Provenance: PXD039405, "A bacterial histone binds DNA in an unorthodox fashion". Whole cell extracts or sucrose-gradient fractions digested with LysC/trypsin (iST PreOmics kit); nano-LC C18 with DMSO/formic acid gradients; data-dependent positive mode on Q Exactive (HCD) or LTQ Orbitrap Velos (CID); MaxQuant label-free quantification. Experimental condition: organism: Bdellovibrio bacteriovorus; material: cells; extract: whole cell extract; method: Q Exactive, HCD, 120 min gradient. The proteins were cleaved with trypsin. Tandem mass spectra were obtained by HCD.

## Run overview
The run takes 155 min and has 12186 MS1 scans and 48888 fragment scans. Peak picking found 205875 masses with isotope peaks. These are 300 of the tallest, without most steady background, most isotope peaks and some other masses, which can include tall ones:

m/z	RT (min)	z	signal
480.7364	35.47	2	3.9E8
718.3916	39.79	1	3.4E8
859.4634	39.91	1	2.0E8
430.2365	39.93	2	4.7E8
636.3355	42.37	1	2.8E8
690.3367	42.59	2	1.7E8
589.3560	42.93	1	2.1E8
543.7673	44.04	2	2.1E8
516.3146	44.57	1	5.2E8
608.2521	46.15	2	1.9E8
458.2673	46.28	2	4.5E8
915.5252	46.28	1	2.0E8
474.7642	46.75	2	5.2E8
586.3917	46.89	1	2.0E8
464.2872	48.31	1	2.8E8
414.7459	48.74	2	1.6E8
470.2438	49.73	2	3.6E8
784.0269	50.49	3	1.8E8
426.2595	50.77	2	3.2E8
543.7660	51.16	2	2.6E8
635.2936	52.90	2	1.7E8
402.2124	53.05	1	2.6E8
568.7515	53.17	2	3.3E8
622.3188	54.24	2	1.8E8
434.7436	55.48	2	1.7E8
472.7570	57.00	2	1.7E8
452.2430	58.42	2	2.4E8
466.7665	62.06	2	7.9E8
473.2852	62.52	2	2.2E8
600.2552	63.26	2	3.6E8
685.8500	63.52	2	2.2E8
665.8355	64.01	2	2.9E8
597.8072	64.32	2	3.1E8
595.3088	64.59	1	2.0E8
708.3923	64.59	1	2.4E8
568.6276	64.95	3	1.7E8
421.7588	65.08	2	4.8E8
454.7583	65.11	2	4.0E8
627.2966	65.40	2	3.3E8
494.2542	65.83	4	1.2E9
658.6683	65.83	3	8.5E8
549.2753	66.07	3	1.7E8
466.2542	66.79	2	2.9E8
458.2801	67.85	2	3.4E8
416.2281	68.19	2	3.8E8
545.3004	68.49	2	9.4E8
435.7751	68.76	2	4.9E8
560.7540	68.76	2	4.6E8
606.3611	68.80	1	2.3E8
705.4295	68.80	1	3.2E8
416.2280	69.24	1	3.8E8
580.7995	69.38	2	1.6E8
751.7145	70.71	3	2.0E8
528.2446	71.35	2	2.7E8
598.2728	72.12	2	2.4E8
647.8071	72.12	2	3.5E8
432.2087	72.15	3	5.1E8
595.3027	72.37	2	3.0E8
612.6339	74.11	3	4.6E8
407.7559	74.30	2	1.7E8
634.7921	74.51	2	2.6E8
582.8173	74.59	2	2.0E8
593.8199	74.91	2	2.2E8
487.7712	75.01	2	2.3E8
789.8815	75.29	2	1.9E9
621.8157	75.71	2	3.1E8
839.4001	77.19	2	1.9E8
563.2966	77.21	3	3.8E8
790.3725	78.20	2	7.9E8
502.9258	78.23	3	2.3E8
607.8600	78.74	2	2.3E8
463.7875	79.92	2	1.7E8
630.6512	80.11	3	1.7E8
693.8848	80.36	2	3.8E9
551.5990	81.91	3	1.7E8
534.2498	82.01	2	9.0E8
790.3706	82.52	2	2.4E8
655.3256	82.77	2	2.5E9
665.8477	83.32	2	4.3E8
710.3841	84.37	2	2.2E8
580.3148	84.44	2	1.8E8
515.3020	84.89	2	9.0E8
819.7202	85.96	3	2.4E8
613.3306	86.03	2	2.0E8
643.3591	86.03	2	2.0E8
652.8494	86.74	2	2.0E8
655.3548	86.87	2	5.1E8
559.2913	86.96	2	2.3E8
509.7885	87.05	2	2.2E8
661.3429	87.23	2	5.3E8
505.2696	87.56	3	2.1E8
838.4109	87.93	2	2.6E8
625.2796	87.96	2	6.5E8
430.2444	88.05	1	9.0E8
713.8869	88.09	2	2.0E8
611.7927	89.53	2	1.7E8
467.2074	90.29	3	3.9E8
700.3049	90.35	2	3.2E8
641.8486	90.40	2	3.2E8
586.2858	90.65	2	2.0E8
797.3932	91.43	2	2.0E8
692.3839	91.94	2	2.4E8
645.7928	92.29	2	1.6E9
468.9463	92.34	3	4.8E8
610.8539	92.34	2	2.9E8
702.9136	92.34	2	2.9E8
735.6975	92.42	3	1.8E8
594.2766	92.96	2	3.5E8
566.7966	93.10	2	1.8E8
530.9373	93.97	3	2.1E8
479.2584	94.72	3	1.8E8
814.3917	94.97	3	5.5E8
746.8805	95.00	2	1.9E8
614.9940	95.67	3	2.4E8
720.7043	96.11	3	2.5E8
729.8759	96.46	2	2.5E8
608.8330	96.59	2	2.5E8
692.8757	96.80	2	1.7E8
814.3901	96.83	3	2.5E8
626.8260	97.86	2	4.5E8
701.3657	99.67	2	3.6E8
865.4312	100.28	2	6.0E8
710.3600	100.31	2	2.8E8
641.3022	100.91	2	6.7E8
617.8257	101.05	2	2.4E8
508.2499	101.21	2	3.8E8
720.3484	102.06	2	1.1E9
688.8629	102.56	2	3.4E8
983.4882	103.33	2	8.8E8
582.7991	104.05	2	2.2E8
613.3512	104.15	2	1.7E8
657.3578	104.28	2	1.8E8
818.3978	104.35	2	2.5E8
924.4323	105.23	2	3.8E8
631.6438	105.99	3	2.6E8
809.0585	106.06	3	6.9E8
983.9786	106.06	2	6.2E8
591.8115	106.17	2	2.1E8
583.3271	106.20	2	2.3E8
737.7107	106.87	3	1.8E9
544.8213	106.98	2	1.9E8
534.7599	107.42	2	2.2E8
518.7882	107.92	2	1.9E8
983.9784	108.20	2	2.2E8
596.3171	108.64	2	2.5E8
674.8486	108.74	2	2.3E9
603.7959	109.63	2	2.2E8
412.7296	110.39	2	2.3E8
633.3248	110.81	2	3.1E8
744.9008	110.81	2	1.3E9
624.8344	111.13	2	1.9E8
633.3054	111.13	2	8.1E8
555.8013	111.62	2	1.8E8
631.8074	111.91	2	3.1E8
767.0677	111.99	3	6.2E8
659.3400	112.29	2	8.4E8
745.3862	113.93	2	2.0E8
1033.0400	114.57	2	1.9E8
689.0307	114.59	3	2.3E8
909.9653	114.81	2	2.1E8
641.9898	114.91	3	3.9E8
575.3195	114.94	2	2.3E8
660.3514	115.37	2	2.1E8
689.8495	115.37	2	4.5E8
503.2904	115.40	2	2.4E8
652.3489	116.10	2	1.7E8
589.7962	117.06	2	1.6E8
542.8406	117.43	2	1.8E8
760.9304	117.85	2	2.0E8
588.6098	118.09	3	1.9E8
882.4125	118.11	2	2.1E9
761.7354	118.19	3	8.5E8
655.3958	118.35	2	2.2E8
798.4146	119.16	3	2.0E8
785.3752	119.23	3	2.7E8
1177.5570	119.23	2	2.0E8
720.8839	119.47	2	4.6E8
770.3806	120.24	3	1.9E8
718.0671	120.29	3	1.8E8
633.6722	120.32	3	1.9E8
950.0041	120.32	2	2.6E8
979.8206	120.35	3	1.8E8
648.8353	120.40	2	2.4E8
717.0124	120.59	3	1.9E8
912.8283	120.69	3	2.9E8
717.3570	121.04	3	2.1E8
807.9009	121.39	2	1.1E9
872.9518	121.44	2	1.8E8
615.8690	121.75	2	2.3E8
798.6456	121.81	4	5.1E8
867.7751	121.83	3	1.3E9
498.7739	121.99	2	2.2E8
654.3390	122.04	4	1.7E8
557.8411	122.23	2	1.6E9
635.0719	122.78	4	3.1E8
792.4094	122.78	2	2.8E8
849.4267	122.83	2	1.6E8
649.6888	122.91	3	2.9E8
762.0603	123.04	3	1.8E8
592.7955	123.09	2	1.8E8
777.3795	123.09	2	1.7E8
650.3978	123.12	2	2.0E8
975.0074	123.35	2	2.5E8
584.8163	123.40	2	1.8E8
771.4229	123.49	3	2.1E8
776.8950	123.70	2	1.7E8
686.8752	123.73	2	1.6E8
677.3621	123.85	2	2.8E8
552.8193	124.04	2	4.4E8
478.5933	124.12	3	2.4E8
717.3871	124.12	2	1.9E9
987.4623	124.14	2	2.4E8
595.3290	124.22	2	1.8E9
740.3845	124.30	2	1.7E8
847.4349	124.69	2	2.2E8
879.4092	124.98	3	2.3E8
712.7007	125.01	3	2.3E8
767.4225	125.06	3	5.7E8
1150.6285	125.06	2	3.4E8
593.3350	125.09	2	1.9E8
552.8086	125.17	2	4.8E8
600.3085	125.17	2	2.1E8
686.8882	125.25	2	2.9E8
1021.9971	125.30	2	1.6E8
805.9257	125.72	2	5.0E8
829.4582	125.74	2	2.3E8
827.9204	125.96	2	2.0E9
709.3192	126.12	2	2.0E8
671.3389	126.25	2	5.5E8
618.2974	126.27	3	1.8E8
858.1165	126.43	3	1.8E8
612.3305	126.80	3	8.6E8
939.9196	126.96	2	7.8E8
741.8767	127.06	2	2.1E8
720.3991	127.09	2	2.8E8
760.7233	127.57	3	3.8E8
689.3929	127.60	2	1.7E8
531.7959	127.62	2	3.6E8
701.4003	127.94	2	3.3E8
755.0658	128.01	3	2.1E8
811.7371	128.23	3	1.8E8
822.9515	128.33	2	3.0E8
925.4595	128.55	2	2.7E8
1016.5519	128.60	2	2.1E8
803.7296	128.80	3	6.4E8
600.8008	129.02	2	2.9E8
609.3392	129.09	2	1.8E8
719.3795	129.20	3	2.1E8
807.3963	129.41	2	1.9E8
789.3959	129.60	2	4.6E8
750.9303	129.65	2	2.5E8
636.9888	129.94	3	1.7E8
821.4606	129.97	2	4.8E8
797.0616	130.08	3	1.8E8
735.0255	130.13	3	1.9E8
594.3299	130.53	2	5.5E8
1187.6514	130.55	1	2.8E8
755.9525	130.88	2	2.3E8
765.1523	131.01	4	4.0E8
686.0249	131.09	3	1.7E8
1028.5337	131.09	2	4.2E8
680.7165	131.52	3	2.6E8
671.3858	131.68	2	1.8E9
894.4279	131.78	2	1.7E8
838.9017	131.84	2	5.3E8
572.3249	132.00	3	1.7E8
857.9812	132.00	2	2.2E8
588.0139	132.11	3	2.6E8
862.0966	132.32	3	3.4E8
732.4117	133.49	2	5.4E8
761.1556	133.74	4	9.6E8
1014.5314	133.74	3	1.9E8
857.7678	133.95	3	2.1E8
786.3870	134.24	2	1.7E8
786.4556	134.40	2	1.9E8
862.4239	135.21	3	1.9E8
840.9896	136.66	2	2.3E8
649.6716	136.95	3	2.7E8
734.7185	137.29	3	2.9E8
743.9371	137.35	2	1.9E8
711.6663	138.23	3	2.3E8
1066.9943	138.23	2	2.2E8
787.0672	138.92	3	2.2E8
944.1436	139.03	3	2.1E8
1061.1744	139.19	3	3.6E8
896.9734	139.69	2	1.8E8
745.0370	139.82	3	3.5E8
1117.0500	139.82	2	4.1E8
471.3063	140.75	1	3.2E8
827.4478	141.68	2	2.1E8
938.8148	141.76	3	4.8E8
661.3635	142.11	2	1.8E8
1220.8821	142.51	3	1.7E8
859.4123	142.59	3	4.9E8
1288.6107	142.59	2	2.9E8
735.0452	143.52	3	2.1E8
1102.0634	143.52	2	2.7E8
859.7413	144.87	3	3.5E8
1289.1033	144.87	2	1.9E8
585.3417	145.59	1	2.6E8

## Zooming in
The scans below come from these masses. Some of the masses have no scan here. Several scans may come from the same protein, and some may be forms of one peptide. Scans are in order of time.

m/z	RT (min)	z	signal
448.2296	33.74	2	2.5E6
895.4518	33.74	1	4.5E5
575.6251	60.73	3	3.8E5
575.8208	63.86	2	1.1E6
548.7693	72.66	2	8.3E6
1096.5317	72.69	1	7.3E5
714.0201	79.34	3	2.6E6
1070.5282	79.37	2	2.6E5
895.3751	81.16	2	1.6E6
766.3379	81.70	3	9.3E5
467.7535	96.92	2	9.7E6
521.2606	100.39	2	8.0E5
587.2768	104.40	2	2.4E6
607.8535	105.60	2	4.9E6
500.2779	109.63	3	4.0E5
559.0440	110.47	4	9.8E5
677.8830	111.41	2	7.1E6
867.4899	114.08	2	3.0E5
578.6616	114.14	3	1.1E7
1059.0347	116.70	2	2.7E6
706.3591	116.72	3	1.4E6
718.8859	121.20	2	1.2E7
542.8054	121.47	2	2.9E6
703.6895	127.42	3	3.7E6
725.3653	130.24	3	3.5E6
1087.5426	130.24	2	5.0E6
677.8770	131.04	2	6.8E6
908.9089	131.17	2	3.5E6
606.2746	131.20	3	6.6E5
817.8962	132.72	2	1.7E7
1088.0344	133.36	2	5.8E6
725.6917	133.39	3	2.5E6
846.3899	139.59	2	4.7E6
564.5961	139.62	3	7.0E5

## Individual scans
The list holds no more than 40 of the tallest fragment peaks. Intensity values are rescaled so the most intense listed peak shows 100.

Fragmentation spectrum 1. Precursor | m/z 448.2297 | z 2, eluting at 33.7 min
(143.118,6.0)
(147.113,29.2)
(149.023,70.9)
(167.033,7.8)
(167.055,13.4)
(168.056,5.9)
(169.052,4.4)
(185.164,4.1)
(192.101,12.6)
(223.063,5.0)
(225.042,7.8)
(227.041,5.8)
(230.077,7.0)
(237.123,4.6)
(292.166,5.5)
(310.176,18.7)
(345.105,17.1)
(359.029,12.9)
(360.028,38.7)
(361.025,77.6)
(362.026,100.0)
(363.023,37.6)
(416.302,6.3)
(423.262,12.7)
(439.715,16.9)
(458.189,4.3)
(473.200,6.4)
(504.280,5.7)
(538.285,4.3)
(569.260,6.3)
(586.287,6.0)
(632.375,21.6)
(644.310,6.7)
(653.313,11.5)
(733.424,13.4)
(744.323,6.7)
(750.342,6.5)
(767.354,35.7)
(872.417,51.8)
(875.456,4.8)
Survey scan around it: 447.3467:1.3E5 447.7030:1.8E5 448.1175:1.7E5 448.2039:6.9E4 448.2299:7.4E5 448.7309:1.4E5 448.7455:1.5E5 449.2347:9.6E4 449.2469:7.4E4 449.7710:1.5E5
First choice: KNDDLYK, confident, 99%
Fragment matches: {"147.113": "y1", "292.166": "y2-H2O", "310.176": "y2", "345.105": "internal NDD", "423.262": "y3", "439.715": "precursor-NH3 2+", "458.189": "internal NDDL", "473.200": "b4", "538.285": "y4", "569.260": "b5-NH3", "586.287": "b5", "653.313": "y5", "750.342": "y6-NH3", "767.354": "y6"}

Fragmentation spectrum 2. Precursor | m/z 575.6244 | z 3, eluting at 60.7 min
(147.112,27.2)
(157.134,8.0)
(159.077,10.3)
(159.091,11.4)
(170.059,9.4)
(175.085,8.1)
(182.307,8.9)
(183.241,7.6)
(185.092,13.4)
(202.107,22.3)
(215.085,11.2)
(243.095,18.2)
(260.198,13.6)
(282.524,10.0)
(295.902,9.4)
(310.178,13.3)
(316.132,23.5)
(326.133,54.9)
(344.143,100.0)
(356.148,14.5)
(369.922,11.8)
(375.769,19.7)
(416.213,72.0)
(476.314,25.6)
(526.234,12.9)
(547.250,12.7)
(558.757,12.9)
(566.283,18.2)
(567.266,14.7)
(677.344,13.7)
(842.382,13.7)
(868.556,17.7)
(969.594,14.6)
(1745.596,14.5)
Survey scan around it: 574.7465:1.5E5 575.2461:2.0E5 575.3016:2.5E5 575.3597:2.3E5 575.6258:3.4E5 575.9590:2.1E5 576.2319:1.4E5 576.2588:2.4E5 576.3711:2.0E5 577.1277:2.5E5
First choice: no peptide assigned

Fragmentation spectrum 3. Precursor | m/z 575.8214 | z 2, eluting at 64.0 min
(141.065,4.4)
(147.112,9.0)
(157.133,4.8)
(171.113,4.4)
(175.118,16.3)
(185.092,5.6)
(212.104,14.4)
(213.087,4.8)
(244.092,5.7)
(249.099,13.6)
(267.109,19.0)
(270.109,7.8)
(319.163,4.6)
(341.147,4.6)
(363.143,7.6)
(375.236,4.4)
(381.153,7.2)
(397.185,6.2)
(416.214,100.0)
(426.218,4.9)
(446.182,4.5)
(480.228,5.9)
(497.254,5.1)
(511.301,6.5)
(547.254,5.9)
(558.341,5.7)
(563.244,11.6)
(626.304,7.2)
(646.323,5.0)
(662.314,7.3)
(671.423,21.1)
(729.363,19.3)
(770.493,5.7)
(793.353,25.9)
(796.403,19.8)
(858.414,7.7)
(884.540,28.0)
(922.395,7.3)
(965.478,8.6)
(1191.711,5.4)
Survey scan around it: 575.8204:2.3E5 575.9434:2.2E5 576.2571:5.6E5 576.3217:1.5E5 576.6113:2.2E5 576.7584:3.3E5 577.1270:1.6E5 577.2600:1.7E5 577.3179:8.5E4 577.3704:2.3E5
First choice: EHNVLQAIAR, confident, 99%
Fragment matches: {"175.118": "y1", "249.099": "b2-H2O", "267.109": "b2", "363.143": "b3-H2O", "381.153": "b3", "480.228": "b4", "511.301": "y9 2+", "558.341": "y5", "671.423": "y6", "770.493": "y7", "884.540": "y8"}
Likely co-fragmented peptide: AGTEM(ox)VMPGDK (2+, m/z 576.26): y1 147.112, y3 319.163, y4 416.214, y5 547.254, y6 646.323

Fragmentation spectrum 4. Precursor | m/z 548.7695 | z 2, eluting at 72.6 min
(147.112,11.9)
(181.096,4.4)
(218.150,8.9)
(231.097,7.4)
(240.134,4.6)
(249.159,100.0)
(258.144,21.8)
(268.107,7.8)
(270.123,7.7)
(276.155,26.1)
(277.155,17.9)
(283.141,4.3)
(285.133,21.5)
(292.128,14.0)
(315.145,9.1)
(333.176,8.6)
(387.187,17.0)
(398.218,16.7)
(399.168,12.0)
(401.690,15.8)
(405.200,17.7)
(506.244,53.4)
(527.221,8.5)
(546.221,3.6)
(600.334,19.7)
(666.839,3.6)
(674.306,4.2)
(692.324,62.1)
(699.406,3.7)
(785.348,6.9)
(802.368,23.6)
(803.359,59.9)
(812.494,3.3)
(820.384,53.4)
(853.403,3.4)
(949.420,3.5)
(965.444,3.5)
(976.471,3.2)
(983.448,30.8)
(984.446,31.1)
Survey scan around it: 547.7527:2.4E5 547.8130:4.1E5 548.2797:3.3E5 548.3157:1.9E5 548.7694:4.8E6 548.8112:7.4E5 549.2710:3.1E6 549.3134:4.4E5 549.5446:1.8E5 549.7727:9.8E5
First choice: LYQWTEEK, confident, 99%
Fragment matches: {"147.112": "y1", "231.097": "internal TE", "249.159": "a2", "258.144": "y2-H2O", "276.155": "y2", "277.155": "b2", "292.128": "internal YQ", "315.145": "internal QW", "387.187": "y3-H2O", "401.690": "y6-H2O 2+", "405.200": "y3", "506.244": "y4", "546.221": "internal WTEE", "692.324": "y5", "802.368": "y6-H2O", "820.384": "y6", "965.444": "y7-H2O", "983.448": "y7", "984.446": "y7 13C"}

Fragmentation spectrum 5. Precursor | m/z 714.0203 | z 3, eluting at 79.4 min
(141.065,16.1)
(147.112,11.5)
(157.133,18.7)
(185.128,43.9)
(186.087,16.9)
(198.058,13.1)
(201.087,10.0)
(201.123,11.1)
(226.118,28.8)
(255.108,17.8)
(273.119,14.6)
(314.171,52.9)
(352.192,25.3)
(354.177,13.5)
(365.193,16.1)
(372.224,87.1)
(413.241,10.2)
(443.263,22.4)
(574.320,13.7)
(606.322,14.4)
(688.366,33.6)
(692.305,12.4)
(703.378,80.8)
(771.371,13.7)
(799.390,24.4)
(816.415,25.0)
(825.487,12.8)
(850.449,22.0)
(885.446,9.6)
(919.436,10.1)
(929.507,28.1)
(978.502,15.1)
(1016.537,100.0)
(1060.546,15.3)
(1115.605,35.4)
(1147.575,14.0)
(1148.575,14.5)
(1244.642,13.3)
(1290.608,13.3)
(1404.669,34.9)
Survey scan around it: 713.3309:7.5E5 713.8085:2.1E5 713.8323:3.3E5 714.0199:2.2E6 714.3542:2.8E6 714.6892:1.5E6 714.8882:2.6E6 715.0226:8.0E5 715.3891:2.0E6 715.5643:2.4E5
First choice: GGASVVQHPEEAQFPYAPQK, confident, 99%
Fragment matches: {"147.112": "y1", "186.087": "b3", "201.087": "internal EA", "226.118": "internal PQ", "255.108": "b4-H2O", "273.119": "b4", "352.192": "y6 2+", "354.177": "b5-H2O", "365.193": "internal VQH", "372.224": "y3", "443.263": "y4", "606.322": "y5", "703.378": "y6", "771.371": "y13 2+", "850.449": "y7", "978.502": "y8", "1290.608": "b13", "1404.669": "y12"}
Likely co-fragmented peptide: LAEVSLQNGAEAVK (2+, m/z 714.89): b2 185.128, b3 314.171, b4 413.241, y6 574.320, y7 688.366, y8 816.415, y9 929.507, y10 1016.537, y11 1115.605, y12 1244.642

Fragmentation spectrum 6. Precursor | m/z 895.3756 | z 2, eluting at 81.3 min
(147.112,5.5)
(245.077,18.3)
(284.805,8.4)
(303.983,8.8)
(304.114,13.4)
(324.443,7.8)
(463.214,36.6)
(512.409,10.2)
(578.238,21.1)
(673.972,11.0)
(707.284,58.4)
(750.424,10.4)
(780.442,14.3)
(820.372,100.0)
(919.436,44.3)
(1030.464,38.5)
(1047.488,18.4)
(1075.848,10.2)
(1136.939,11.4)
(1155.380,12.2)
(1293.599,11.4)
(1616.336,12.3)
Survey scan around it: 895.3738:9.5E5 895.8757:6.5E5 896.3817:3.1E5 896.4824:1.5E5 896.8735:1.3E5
First choice: TSDEYM(ox)QVLEDNSDK, confident, 99%
Fragment matches: {"147.112": "y1", "245.077": "internal DE", "304.114": "b3", "463.214": "y4", "578.238": "y5", "707.284": "y6", "820.372": "y7", "919.436": "y8", "1030.464": "y9-NH3", "1047.488": "y9", "1293.599": "y11-CH4SO"}

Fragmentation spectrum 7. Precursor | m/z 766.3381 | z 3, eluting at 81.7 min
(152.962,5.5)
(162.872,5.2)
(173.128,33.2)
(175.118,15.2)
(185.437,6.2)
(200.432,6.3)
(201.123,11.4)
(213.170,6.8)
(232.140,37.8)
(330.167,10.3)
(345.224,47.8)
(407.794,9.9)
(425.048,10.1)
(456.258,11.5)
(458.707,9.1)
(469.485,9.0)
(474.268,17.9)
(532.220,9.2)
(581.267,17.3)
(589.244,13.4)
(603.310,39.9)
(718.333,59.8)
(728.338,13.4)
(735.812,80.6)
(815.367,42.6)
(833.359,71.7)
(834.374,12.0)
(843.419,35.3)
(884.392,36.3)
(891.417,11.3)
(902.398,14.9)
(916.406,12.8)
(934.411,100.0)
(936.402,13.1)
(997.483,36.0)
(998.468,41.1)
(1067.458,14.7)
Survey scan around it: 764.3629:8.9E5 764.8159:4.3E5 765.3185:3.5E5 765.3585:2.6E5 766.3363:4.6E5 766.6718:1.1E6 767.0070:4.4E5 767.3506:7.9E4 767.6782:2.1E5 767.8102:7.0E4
First choice: SLNEHFSSISNM(ox)TDDEEIGR, confident, 99%
Fragment matches: {"173.128": "a2", "175.118": "y1", "201.123": "b2", "232.140": "y2", "345.224": "y3", "456.258": "y4-H2O", "458.707": "y8-H2O 2+", "474.268": "y4", "532.220": "y9-H2O 2+", "581.267": "b5", "589.244": "y10-H2O 2+", "603.310": "y5", "718.333": "y6", "728.338": "b6", "815.367": "b7", "833.359": "y7", "884.392": "b8-H2O", "902.398": "b8", "916.406": "y8-H2O", "934.411": "y8"}

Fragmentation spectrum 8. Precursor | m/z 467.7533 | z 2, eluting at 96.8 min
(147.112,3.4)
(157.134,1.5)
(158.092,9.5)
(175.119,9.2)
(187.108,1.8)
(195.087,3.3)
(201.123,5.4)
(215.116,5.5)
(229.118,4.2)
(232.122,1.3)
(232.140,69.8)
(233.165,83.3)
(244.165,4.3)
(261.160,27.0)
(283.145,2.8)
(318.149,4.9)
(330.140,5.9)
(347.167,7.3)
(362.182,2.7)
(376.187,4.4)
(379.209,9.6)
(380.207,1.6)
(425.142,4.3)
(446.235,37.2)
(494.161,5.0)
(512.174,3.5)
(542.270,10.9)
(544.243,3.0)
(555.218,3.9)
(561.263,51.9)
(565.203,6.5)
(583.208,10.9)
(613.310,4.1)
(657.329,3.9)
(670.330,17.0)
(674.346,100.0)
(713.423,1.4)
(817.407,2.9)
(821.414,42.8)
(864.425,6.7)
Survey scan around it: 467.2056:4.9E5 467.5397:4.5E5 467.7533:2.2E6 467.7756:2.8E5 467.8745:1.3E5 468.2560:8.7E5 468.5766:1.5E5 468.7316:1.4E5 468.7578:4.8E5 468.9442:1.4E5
First choice: IFLDVDGR, confident, 99%
Fragment matches: {"158.092": "y1-NH3", "175.119": "y1", "201.123": "internal LD-CO", "215.116": "y2-NH3", "229.118": "internal LD", "232.140": "y2", "233.165": "a2", "261.160": "b2", "330.140": "y3-NH3", "347.167": "y3", "376.187": "internal FLD", "446.235": "y4", "561.263": "y5", "674.346": "y6", "821.414": "y7"}

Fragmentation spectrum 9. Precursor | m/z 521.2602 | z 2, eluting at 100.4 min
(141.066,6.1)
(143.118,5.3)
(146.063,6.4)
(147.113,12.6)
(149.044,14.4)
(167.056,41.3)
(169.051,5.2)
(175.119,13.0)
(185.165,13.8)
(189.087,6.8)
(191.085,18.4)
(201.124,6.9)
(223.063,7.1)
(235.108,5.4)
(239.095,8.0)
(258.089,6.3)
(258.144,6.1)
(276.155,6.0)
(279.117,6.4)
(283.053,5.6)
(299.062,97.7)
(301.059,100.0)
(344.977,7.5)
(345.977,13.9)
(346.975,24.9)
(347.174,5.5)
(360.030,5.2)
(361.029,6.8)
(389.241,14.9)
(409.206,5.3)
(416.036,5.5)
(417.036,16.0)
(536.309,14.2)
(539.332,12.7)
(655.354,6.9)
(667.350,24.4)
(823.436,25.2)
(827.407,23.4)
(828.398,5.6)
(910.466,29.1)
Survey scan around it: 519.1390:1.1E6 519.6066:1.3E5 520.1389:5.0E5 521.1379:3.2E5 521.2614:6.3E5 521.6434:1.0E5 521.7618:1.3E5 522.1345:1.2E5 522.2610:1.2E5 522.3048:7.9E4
First choice: MSGVMFLEK, confident, 99%
Fragment matches: {"147.113": "y1", "191.085": "a2", "258.089": "b3-H2O", "258.144": "y2-H2O", "276.155": "y2", "389.241": "y3", "536.309": "y4", "667.350": "y5", "823.436": "y7", "910.466": "y8"}

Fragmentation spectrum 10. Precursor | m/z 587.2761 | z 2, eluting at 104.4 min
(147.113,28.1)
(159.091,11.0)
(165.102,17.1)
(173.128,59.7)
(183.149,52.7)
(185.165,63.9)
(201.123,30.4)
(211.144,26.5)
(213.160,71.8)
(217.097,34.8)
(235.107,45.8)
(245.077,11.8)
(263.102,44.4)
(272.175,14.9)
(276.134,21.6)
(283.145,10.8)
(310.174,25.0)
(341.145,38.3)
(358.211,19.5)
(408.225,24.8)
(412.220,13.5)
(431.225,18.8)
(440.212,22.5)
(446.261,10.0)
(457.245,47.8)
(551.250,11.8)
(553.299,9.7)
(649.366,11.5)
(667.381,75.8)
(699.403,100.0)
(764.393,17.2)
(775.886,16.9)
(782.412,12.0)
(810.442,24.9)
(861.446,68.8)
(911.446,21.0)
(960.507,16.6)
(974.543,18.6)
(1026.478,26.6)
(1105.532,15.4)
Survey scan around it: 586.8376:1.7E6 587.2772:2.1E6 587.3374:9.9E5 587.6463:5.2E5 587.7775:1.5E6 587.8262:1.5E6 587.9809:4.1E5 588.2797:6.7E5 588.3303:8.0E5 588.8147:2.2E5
First choice: FDEDPIFYK, confident, 99%
Fragment matches: {"147.113": "y1", "235.107": "a2", "263.102": "b2", "310.174": "y2", "358.211": "internal PIF", "440.212": "y3-NH3", "457.245": "y3", "553.299": "y4-NH3", "667.381": "y5", "764.393": "y6-H2O", "782.412": "y6", "911.446": "y7", "1026.478": "y8"}

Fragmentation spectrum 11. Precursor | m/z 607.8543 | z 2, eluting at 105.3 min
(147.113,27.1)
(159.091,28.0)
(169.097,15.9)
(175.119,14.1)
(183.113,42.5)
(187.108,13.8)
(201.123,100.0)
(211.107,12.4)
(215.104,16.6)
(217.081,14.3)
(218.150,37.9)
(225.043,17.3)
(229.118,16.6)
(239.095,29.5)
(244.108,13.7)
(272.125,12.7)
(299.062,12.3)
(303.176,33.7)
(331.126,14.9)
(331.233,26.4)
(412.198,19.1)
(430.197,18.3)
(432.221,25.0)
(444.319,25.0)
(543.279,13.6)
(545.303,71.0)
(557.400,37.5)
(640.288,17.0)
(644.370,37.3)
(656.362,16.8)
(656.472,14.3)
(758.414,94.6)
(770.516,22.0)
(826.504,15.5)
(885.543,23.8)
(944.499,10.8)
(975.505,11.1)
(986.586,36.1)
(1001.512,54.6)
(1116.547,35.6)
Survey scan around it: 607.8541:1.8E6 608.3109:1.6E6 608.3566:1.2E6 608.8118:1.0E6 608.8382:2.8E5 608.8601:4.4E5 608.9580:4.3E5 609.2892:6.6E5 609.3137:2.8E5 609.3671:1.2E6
First choice: EVTDNVLLIAK, confident, 99%
Fragment matches: {"147.113": "y1", "201.123": "a2", "211.107": "b2-H2O", "218.150": "y2", "229.118": "b2", "331.126": "internal TDN", "331.233": "y3", "444.319": "y4", "557.400": "y5", "640.288": "b6-H2O", "656.472": "y6", "770.516": "y7", "885.543": "y8", "986.586": "y9"}
Likely co-fragmented peptide: VDGWNVLEQR (2+, m/z 608.31): y1 175.119, b2 215.104, b3 272.125, y2 303.176, y3 432.221, y4 545.303, y5 644.370, y6 758.414, y7 944.499, y8 1001.512, y9 1116.547

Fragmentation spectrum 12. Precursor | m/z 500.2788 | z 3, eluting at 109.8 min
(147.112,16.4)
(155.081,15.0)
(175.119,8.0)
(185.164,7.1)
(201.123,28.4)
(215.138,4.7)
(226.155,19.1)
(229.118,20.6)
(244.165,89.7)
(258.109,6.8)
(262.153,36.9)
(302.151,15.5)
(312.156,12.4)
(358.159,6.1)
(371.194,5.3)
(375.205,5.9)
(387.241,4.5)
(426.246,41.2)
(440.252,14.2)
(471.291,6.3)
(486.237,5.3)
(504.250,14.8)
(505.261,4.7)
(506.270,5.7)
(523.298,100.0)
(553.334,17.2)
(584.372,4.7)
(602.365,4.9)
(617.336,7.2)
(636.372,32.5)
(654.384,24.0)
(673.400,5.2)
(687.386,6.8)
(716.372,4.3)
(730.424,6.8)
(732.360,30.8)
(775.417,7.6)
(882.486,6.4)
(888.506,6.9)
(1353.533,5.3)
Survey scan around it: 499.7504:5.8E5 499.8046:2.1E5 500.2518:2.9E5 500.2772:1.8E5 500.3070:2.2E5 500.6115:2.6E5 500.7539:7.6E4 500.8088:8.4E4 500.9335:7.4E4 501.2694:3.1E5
First choice: KPDVLTLDIEMPK, fairly confident, 85% / KPDVITLDIEMPK, doubtful, 10%
Fragment matches, assuming the first: {"147.112": "y1", "201.123": "internal LD-CO", "215.138": "internal LT", "226.155": "b2", "229.118": "internal LD", "244.165": "y2", "312.156": "internal PDV", "358.159": "internal DIE", "375.205": "y3", "440.252": "b4", "486.237": "y4-H2O", "504.250": "y4", "553.334": "b5", "617.336": "y5", "636.372": "b6-H2O", "654.384": "b6", "732.360": "y6", "882.486": "b8"}

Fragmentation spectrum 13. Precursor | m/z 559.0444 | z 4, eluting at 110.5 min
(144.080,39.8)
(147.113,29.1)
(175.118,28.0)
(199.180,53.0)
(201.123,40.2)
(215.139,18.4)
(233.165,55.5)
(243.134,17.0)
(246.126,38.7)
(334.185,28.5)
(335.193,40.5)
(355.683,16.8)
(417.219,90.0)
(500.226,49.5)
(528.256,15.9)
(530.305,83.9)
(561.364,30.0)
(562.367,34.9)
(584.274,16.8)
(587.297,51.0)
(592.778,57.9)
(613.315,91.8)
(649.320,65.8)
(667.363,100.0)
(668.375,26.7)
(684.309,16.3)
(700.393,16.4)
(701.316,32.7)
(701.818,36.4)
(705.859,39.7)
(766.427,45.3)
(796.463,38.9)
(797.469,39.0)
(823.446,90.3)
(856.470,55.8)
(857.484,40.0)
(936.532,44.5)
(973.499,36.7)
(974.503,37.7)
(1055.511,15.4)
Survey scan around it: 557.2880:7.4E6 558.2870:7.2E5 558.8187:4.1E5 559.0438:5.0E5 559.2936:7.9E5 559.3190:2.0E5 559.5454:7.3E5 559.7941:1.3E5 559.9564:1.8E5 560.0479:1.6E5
First choice: YGAHAIPLLIEEC(cam)VHLGANR, confident, 99%
Fragment matches: {"175.118": "y1", "215.139": "internal IE-CO", "243.134": "internal IE", "334.185": "y6 2+", "355.683": "b7 2+", "417.219": "y4", "500.226": "b5", "528.256": "y9 2+", "530.305": "y5", "592.778": "y10 2+", "613.315": "b6", "649.320": "y11 2+", "667.363": "y6", "705.859": "y12 2+", "766.427": "y7", "823.446": "b8", "936.532": "b9", "1055.511": "y9"}

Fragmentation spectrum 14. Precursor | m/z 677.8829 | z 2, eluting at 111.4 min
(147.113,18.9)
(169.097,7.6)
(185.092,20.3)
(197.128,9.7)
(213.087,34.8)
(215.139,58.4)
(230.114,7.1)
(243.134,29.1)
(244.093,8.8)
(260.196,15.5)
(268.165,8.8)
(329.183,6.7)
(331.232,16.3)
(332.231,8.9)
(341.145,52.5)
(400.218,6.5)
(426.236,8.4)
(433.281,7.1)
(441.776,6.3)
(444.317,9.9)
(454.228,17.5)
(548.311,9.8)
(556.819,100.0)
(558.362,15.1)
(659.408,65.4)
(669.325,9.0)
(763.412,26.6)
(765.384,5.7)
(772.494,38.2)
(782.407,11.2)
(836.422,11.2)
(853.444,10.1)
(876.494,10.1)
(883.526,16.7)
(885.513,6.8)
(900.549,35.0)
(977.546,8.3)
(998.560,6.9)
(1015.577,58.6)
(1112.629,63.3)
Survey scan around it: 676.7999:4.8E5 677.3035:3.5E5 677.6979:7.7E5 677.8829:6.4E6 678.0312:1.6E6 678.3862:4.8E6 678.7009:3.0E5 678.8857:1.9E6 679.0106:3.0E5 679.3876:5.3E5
First choice: LEPDQITNLALK, confident, 99%
Fragment matches: {"147.113": "y1", "185.092": "internal PD-CO", "213.087": "internal PD", "215.139": "a2", "243.134": "b2", "244.093": "internal DQ", "260.196": "y2", "329.183": "internal ITN", "331.232": "y3", "341.145": "internal PDQ", "400.218": "internal TNLA", "441.776": "y8-H2O 2+", "444.317": "y4", "454.228": "internal PDQI", "556.819": "y10 2+", "558.362": "y5", "659.408": "y6", "772.494": "y7", "883.526": "y8-NH3", "900.549": "y8", "998.560": "y9-NH3", "1015.577": "y9", "1112.629": "y10"}

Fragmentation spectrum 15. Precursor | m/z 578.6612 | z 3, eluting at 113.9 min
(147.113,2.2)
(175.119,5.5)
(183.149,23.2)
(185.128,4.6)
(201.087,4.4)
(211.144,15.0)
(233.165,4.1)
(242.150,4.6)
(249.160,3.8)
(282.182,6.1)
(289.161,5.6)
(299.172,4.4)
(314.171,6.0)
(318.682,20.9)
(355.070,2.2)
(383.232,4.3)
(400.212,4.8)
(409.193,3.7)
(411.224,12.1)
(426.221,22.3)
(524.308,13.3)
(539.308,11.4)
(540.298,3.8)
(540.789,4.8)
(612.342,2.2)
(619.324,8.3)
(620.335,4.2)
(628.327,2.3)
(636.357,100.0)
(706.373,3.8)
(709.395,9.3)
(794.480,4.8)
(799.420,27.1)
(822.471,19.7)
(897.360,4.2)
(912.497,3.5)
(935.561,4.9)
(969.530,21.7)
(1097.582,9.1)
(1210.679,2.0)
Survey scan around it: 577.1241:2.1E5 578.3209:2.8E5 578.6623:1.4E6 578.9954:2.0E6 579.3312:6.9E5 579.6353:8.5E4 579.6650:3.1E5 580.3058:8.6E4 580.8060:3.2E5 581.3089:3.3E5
First choice: LPLAEIQGLYPIHNR, confident, 99%
Fragment matches: {"175.119": "y1", "183.149": "a2", "185.128": "internal LA", "201.087": "internal AE", "211.144": "b2", "242.150": "internal IQ", "282.182": "internal PLA", "289.161": "y2", "299.172": "internal IQG", "314.171": "internal LAE", "318.682": "y5 2+", "400.212": "y6 2+", "409.193": "y3-NH3", "411.224": "internal PLAE", "426.221": "y3", "524.308": "b5", "539.308": "y4", "619.324": "y5-NH3", "636.357": "y5", "794.480": "a8", "799.420": "y6", "822.471": "b8", "912.497": "y7", "935.561": "b9", "969.530": "y8", "1097.582": "y9", "1210.679": "y10"}

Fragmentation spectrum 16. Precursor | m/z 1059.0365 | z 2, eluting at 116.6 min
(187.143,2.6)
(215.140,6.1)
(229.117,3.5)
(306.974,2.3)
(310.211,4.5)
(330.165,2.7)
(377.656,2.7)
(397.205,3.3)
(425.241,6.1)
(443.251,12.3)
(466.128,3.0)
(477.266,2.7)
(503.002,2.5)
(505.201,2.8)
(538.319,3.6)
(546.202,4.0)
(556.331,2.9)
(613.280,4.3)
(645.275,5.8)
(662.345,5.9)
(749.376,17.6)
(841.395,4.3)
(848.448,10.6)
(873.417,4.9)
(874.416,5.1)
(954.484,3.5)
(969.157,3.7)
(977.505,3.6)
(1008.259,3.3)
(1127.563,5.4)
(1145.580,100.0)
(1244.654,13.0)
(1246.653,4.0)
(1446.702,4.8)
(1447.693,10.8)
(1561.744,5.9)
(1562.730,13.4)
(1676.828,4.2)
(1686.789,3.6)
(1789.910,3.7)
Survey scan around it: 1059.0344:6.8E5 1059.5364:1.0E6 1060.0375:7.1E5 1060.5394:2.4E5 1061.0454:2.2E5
First choice: LTIDLDSDVPAEVSGQQTTK, confident, 99%
Fragment matches: {"187.143": "a2", "215.140": "b2", "229.117": "internal ID", "310.211": "b3-H2O", "330.165": "internal TID", "397.205": "internal VPAE", "425.241": "b4-H2O", "443.251": "b4", "477.266": "y4", "538.319": "b5-H2O", "556.331": "b5", "662.345": "y6", "749.376": "y7", "848.448": "y8", "873.417": "b8", "874.416": "b8 13C", "954.484": "b9-H2O", "977.505": "y9", "1127.563": "y11-H2O", "1145.580": "y11", "1244.654": "y12", "1446.702": "y14", "1561.744": "y15"}

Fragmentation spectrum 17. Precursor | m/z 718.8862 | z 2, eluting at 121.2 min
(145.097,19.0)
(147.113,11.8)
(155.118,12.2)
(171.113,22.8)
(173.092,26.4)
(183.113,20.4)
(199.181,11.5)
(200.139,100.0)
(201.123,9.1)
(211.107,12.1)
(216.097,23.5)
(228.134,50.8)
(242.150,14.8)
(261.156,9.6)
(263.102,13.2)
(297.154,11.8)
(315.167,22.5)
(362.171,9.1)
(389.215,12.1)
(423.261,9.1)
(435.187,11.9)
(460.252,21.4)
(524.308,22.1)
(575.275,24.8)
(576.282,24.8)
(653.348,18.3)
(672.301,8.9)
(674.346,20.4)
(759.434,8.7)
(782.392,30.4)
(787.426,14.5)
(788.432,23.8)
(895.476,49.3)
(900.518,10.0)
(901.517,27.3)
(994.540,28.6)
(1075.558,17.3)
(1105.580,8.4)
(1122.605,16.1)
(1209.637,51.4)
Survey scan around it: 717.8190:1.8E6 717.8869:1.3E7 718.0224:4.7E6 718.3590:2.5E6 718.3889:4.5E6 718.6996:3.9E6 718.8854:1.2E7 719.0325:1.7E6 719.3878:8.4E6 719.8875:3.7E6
First choice: NLSQVIEETYLK, confident, 99%
Fragment matches: {"147.113": "y1", "183.113": "internal LS-H2O", "200.139": "a2", "201.123": "internal LS", "211.107": "b2-NH3", "216.097": "internal SQ", "228.134": "b2", "297.154": "b3-H2O", "315.167": "b3", "423.261": "y3", "524.308": "y4", "653.348": "y5", "782.392": "y6", "895.476": "y7", "994.540": "y8", "1105.580": "y9-NH3", "1122.605": "y9", "1209.637": "y10"}

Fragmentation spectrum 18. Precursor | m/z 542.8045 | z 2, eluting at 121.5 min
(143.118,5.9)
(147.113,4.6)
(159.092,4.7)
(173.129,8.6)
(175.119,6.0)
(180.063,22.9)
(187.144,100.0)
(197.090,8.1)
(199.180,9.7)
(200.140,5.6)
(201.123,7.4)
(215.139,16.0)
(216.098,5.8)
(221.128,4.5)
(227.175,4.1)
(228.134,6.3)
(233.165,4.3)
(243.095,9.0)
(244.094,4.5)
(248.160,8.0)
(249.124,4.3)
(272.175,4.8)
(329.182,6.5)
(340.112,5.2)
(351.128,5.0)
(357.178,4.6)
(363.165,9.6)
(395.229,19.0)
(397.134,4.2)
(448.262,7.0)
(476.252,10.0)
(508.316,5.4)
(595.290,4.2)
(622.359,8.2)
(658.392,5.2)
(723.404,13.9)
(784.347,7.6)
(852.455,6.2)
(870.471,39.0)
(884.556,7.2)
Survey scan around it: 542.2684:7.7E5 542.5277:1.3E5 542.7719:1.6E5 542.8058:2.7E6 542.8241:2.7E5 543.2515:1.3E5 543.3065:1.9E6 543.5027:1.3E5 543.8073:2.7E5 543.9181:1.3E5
First choice: TLFTNIFTK, confident, 99%
Fragment matches: {"147.113": "y1", "187.144": "a2", "200.140": "internal NI-CO", "215.139": "b2", "216.098": "internal TN", "221.128": "internal FT-CO", "228.134": "internal NI", "248.160": "y2", "249.124": "internal FT", "329.182": "internal TNI", "363.165": "internal FTN", "395.229": "y3", "476.252": "internal LFTN", "508.316": "y4", "622.359": "y5", "723.404": "y6", "852.455": "y7-H2O", "870.471": "y7"}

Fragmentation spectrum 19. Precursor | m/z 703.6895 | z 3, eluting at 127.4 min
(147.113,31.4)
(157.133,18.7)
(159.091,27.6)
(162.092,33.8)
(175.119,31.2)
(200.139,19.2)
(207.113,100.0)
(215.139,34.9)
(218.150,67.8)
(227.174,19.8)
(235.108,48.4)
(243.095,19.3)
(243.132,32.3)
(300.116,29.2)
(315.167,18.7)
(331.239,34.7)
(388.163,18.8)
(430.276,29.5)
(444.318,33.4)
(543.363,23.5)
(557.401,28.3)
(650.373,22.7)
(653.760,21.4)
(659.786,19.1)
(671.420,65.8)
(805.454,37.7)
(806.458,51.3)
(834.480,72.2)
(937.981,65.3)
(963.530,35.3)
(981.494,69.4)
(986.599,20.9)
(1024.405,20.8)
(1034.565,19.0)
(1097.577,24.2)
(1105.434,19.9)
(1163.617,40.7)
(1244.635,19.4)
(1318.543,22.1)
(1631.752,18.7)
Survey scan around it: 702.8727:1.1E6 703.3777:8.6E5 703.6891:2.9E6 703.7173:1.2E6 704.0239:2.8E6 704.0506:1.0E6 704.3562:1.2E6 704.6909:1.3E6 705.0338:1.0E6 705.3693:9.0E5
Compared with scan 11, the neutral mass is about 894.35 Da heavier. Shared peaks include that scan's y1, y2, y4 and y5.
First choice: FSDEEMREVTDNVLLIAK, confident, 99%
Fragment matches: {"147.113": "y1", "200.139": "y2-H2O", "207.113": "a2", "218.150": "y2", "235.108": "b2", "444.318": "y4", "557.401": "y5", "937.981": "y16 2+", "981.494": "y17 2+", "1024.405": "b8"}
Likely co-fragmented peptide: VSQLYLTVNQEYGALVVGR (3+, m/z 703.72): y1 175.119, b3 315.167, y4 430.276, y5 543.363, y7 671.420, y8 834.480, y9 963.530

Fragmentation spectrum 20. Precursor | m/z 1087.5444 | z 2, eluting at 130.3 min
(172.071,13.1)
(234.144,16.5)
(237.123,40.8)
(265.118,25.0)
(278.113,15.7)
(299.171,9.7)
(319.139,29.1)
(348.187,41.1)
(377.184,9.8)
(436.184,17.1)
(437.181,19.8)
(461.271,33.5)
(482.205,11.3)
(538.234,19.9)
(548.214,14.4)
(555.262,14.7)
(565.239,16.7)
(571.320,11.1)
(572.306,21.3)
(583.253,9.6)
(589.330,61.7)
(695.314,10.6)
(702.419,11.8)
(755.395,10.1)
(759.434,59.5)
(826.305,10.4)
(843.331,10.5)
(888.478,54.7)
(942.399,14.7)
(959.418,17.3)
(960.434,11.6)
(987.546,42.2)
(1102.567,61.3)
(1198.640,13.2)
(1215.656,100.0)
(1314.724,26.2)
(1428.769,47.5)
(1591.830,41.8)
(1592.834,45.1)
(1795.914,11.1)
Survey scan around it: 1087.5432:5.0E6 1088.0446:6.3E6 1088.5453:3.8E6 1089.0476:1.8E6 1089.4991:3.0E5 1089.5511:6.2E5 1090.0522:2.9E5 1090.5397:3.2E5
First choice: TYNGFYNVLDVEGIQLNSK, confident, 99%
Fragment matches: {"172.071": "internal NG", "234.144": "y2", "237.123": "a2", "265.118": "b2", "278.113": "internal YN", "299.171": "internal GIQ", "319.139": "internal NGF", "348.187": "y3", "377.184": "internal YNV", "436.184": "b4", "461.271": "y4", "482.205": "internal YNGF", "565.239": "b5-H2O", "571.320": "y5-H2O", "572.306": "y5-NH3", "583.253": "b5", "589.330": "y5", "702.419": "y6", "759.434": "y7", "843.331": "b7-NH3", "888.478": "y8", "942.399": "b8-NH3", "959.418": "b8", "987.546": "y9", "1102.567": "y10", "1198.640": "y11-NH3", "1215.656": "y11", "1314.724": "y12", "1428.769": "y13", "1591.830": "y14", "1592.834": "y14 13C", "1795.914": "y16"}

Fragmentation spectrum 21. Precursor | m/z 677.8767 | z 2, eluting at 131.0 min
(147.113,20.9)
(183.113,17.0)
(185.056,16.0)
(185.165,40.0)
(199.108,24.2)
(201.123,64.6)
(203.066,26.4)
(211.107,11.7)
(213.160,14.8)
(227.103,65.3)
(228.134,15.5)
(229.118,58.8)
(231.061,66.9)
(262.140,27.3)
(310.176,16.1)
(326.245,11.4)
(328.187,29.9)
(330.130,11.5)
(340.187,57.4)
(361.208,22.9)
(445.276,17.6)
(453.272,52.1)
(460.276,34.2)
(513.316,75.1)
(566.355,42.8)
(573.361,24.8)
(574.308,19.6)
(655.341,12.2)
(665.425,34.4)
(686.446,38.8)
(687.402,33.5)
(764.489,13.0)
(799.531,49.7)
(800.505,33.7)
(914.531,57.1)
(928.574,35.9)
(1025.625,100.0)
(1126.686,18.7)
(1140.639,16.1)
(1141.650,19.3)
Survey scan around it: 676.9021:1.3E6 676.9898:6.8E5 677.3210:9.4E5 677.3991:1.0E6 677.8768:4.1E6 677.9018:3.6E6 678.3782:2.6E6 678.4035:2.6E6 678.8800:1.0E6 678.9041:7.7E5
First choice: DDVPEILIVVDK, confident, 99%
Fragment matches: {"147.113": "y1", "203.066": "a2", "231.061": "b2", "262.140": "y2", "326.245": "internal LIV", "330.130": "b3", "340.187": "internal PEI", "361.208": "y3", "453.272": "internal PEIL", "460.276": "y4", "513.316": "y9 2+", "566.355": "internal PEILI", "573.361": "y5", "665.425": "internal PEILIV", "686.446": "y6", "799.531": "y7", "928.574": "y8", "1025.625": "y9"}

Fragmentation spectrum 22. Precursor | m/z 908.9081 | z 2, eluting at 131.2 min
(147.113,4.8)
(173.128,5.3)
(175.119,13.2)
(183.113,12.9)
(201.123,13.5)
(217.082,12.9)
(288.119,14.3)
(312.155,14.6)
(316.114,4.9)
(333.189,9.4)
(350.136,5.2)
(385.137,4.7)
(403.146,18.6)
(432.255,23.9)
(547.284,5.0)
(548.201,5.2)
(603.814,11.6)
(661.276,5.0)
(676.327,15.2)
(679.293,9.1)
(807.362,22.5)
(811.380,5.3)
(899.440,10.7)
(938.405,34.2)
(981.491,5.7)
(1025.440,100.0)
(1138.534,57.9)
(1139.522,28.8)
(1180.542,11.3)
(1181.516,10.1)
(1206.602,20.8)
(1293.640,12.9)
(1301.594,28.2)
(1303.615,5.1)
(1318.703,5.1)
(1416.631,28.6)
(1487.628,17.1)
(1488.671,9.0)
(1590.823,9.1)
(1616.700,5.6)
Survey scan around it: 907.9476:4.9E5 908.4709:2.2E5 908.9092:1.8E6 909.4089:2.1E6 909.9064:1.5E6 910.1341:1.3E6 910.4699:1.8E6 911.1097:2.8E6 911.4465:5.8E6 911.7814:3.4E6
First choice: ISEADYLSMMEDVASR, confident, 99%
Fragment matches: {"173.128": "a2", "175.119": "y1", "183.113": "b2-H2O", "201.123": "b2", "217.082": "internal SE", "288.119": "internal SEA", "312.155": "b3-H2O", "316.114": "internal EAD", "333.189": "y3", "350.136": "internal ADY", "403.146": "internal SEAD", "432.255": "y4", "547.284": "y5", "661.276": "b6-H2O", "676.327": "y6", "679.293": "b6", "807.362": "y7", "938.405": "y8", "1025.440": "y9", "1138.534": "y10", "1301.594": "y11", "1416.631": "y12", "1487.628": "y13", "1616.700": "y14"}

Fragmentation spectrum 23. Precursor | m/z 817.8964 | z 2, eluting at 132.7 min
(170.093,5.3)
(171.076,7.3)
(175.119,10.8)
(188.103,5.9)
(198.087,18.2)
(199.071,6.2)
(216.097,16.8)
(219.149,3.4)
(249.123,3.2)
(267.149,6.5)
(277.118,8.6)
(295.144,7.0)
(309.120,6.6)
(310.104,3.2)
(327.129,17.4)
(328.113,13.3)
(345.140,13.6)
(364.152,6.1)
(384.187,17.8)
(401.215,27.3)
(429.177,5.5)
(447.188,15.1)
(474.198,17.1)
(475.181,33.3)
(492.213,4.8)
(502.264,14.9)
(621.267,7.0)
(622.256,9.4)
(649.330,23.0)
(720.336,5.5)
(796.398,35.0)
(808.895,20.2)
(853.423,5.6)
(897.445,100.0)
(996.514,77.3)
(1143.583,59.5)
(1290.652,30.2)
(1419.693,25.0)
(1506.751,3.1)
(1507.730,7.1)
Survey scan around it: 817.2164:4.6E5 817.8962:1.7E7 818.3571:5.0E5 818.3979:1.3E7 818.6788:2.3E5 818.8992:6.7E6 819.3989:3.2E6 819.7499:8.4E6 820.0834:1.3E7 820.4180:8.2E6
First choice: QSEFFVTFFTPER, confident, 99%
Fragment matches: {"175.119": "y1", "188.103": "a2", "198.087": "b2-H2O", "199.071": "b2-NH3", "216.097": "b2", "249.123": "internal TF", "267.149": "internal FF-CO", "277.118": "internal EF", "295.144": "internal FF", "327.129": "b3-H2O", "328.113": "b3-NH3", "345.140": "b3", "364.152": "internal SEF", "384.187": "y3-NH3", "401.215": "y3", "474.198": "b4-H2O", "475.181": "b4-NH3", "492.213": "b4", "502.264": "y4", "621.267": "b5-H2O", "622.256": "b5-NH3", "649.330": "y5", "720.336": "b6-H2O", "796.398": "y6", "808.895": "precursor-H2O 2+", "897.445": "y7", "996.514": "y8", "1143.583": "y9", "1290.652": "y10", "1419.693": "y11"}

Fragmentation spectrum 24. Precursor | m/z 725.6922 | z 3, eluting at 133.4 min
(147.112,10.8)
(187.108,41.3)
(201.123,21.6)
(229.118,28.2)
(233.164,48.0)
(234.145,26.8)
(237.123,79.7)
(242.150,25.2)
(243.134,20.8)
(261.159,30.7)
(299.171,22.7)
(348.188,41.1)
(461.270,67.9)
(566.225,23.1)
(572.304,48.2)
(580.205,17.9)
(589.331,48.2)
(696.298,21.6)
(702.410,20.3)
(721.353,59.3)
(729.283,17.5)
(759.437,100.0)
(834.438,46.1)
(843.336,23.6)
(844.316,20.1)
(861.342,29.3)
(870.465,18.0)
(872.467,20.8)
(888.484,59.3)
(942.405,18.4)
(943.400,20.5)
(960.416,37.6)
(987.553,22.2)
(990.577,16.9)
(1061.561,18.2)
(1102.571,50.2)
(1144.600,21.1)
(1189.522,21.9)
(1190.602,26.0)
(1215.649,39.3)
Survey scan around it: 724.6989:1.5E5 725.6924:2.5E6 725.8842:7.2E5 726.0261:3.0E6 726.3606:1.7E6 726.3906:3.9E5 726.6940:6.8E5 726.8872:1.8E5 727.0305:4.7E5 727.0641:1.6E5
Compared with scan 20, this peptide measures about 0.98 Da heavier. The peaks in common include that scan's y4, y5, y6, y7, y8, y9, y10 and y11. Moved by the same mass: that scan's b8 to 960.416.
First choice: TYN(deam)GFYNVLDVEGIQLNSK, fairly confident, 90%
Fragment matches: {"147.112": "y1", "201.123": "internal LD-CO", "229.118": "internal LD", "234.145": "y2", "237.123": "a2", "242.150": "internal IQ", "299.171": "internal GIQ", "348.188": "y3", "461.270": "y4", "566.225": "b5-H2O", "572.304": "y5-NH3", "589.331": "y5", "702.410": "y6", "729.283": "b6-H2O", "759.437": "y7", "843.336": "b7-H2O", "844.316": "b7-NH3", "861.342": "b7", "870.465": "y8-H2O", "888.484": "y8", "942.405": "b8-H2O", "943.400": "b8-NH3", "960.416": "b8", "987.553": "y9", "1102.571": "y10", "1215.649": "y11"}

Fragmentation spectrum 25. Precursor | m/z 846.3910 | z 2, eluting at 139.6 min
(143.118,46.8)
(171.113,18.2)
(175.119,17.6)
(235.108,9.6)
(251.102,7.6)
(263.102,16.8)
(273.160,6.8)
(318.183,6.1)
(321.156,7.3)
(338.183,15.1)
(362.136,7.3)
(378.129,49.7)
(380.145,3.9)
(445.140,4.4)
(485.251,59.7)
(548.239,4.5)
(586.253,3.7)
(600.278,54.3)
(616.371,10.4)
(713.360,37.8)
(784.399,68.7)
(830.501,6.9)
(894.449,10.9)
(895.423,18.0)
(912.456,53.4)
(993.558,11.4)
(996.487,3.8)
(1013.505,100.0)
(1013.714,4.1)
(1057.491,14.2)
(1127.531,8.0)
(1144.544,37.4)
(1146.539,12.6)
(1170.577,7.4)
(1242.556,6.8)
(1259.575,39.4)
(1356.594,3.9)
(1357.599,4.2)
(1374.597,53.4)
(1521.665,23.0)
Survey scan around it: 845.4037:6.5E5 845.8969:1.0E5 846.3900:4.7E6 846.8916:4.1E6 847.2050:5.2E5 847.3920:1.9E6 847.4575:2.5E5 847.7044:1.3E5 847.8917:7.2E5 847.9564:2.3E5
First choice: GIFDDMTQAIDFYR, confident, 99%
Fragment matches: {"143.118": "a2", "171.113": "b2", "175.119": "y1", "235.108": "internal FD-CO", "263.102": "internal FD", "318.183": "b3", "321.156": "y2-NH3", "338.183": "y2", "378.129": "internal FDD", "485.251": "y3", "548.239": "b5", "600.278": "y4", "713.360": "y5", "784.399": "y6", "894.449": "y7-H2O", "895.423": "y7-NH3", "912.456": "y7", "996.487": "y8-NH3", "1013.505": "y8", "1144.544": "y9", "1242.556": "y10-NH3", "1259.575": "y10", "1356.594": "y11-H2O", "1357.599": "y11-H2O 13C", "1374.597": "y11", "1521.665": "y12"}

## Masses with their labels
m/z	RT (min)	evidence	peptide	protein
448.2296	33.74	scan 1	KNDDLYK	Lipoprotein (Q6MIM5)
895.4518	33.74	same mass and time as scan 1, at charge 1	KNDDLYK	Lipoprotein (Q6MIM5)
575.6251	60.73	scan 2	unknown	-
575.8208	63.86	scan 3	EHNVLQAIAR	hsdR
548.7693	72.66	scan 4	LYQWTEEK	Lipoprotein (Q6MIM5)
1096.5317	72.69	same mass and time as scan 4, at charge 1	LYQWTEEK	Lipoprotein (Q6MIM5)
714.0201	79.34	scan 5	GGASVVQHPEEAQFPYAPQK	cheB
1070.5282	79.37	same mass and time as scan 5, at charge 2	GGASVVQHPEEAQFPYAPQK	cheB
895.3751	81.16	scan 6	TSDEYM(ox)QVLEDNSDK	Lipoprotein (Q6MIM5)
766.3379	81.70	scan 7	SLNEHFSSISNM(ox)TDDEEIGR	hsdR
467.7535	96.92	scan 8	IFLDVDGR	Lipoprotein (Q6MIM5)
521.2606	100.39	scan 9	MSGVMFLEK	cheB
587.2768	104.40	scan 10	FDEDPIFYK	hsdR
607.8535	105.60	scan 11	EVTDNVLLIAK	hsdR
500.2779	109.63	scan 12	KPDVLTLDIEMPK	cheB
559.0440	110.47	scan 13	YGAHAIPLLIEEC(cam)VHLGANR	cheB
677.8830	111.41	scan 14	LEPDQITNLALK	hsdR
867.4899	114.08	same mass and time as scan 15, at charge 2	LPLAEIQGLYPIHNR	Lipoprotein (Q6MIM5)
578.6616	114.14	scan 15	LPLAEIQGLYPIHNR	Lipoprotein (Q6MIM5)
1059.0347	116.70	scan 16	LTIDLDSDVPAEVSGQQTTK	hsdR
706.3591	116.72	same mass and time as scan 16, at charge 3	LTIDLDSDVPAEVSGQQTTK	hsdR
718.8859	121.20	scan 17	NLSQVIEETYLK	hsdR
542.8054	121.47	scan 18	TLFTNIFTK	cheB
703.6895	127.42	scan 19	FSDEEMREVTDNVLLIAK	hsdR
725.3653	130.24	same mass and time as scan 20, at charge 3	TYNGFYNVLDVEGIQLNSK	Lipoprotein (Q6MIM5)
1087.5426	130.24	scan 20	TYNGFYNVLDVEGIQLNSK	Lipoprotein (Q6MIM5)
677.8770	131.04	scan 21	DDVPEILIVVDK	hsdR
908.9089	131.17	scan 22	ISEADYLSMMEDVASR	hsdR
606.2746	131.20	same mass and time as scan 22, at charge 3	ISEADYLSMMEDVASR	hsdR
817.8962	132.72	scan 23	QSEFFVTFFTPER	Lipoprotein (Q6MIM5)
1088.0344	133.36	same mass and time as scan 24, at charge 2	TYN(deam)GFYNVLDVEGIQLNSK	Lipoprotein (Q6MIM5)
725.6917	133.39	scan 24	TYN(deam)GFYNVLDVEGIQLNSK	Lipoprotein (Q6MIM5)
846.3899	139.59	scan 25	GIFDDMTQAIDFYR	hsdR
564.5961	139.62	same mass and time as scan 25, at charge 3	GIFDDMTQAIDFYR	hsdR

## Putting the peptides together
- Scans 1, 4, 6, 8, 15, 20, 23 and 24: 7 peptides of Lipoprotein (Bd3129, Q6MIM5). These scans cover residues 31-45, 48-66, 78-85, 100-119, 126-133 and 144-158 of its 198 residues.
- Scans 3, 7, 10, 11, 14, 16, 17, 19, 21, 22 and 25: 11 peptides of Type I restriction enzyme endonuclease subunit (hsdR, Q6MH63). These scans cover residues 669-680, 701-710, 728-741, 773-792, 922-942, 948-983, 999-1010 and 1053-1070 of its 1075 residues.
- Scans 5, 9, 12, 13 and 18: 5 peptides of Probable chemoreceptor glutamine deamidase CheD (cheB, Q6MQ99). These scans cover residues 61-80, 185-193, 216-237 and 472-491 of its 520 residues.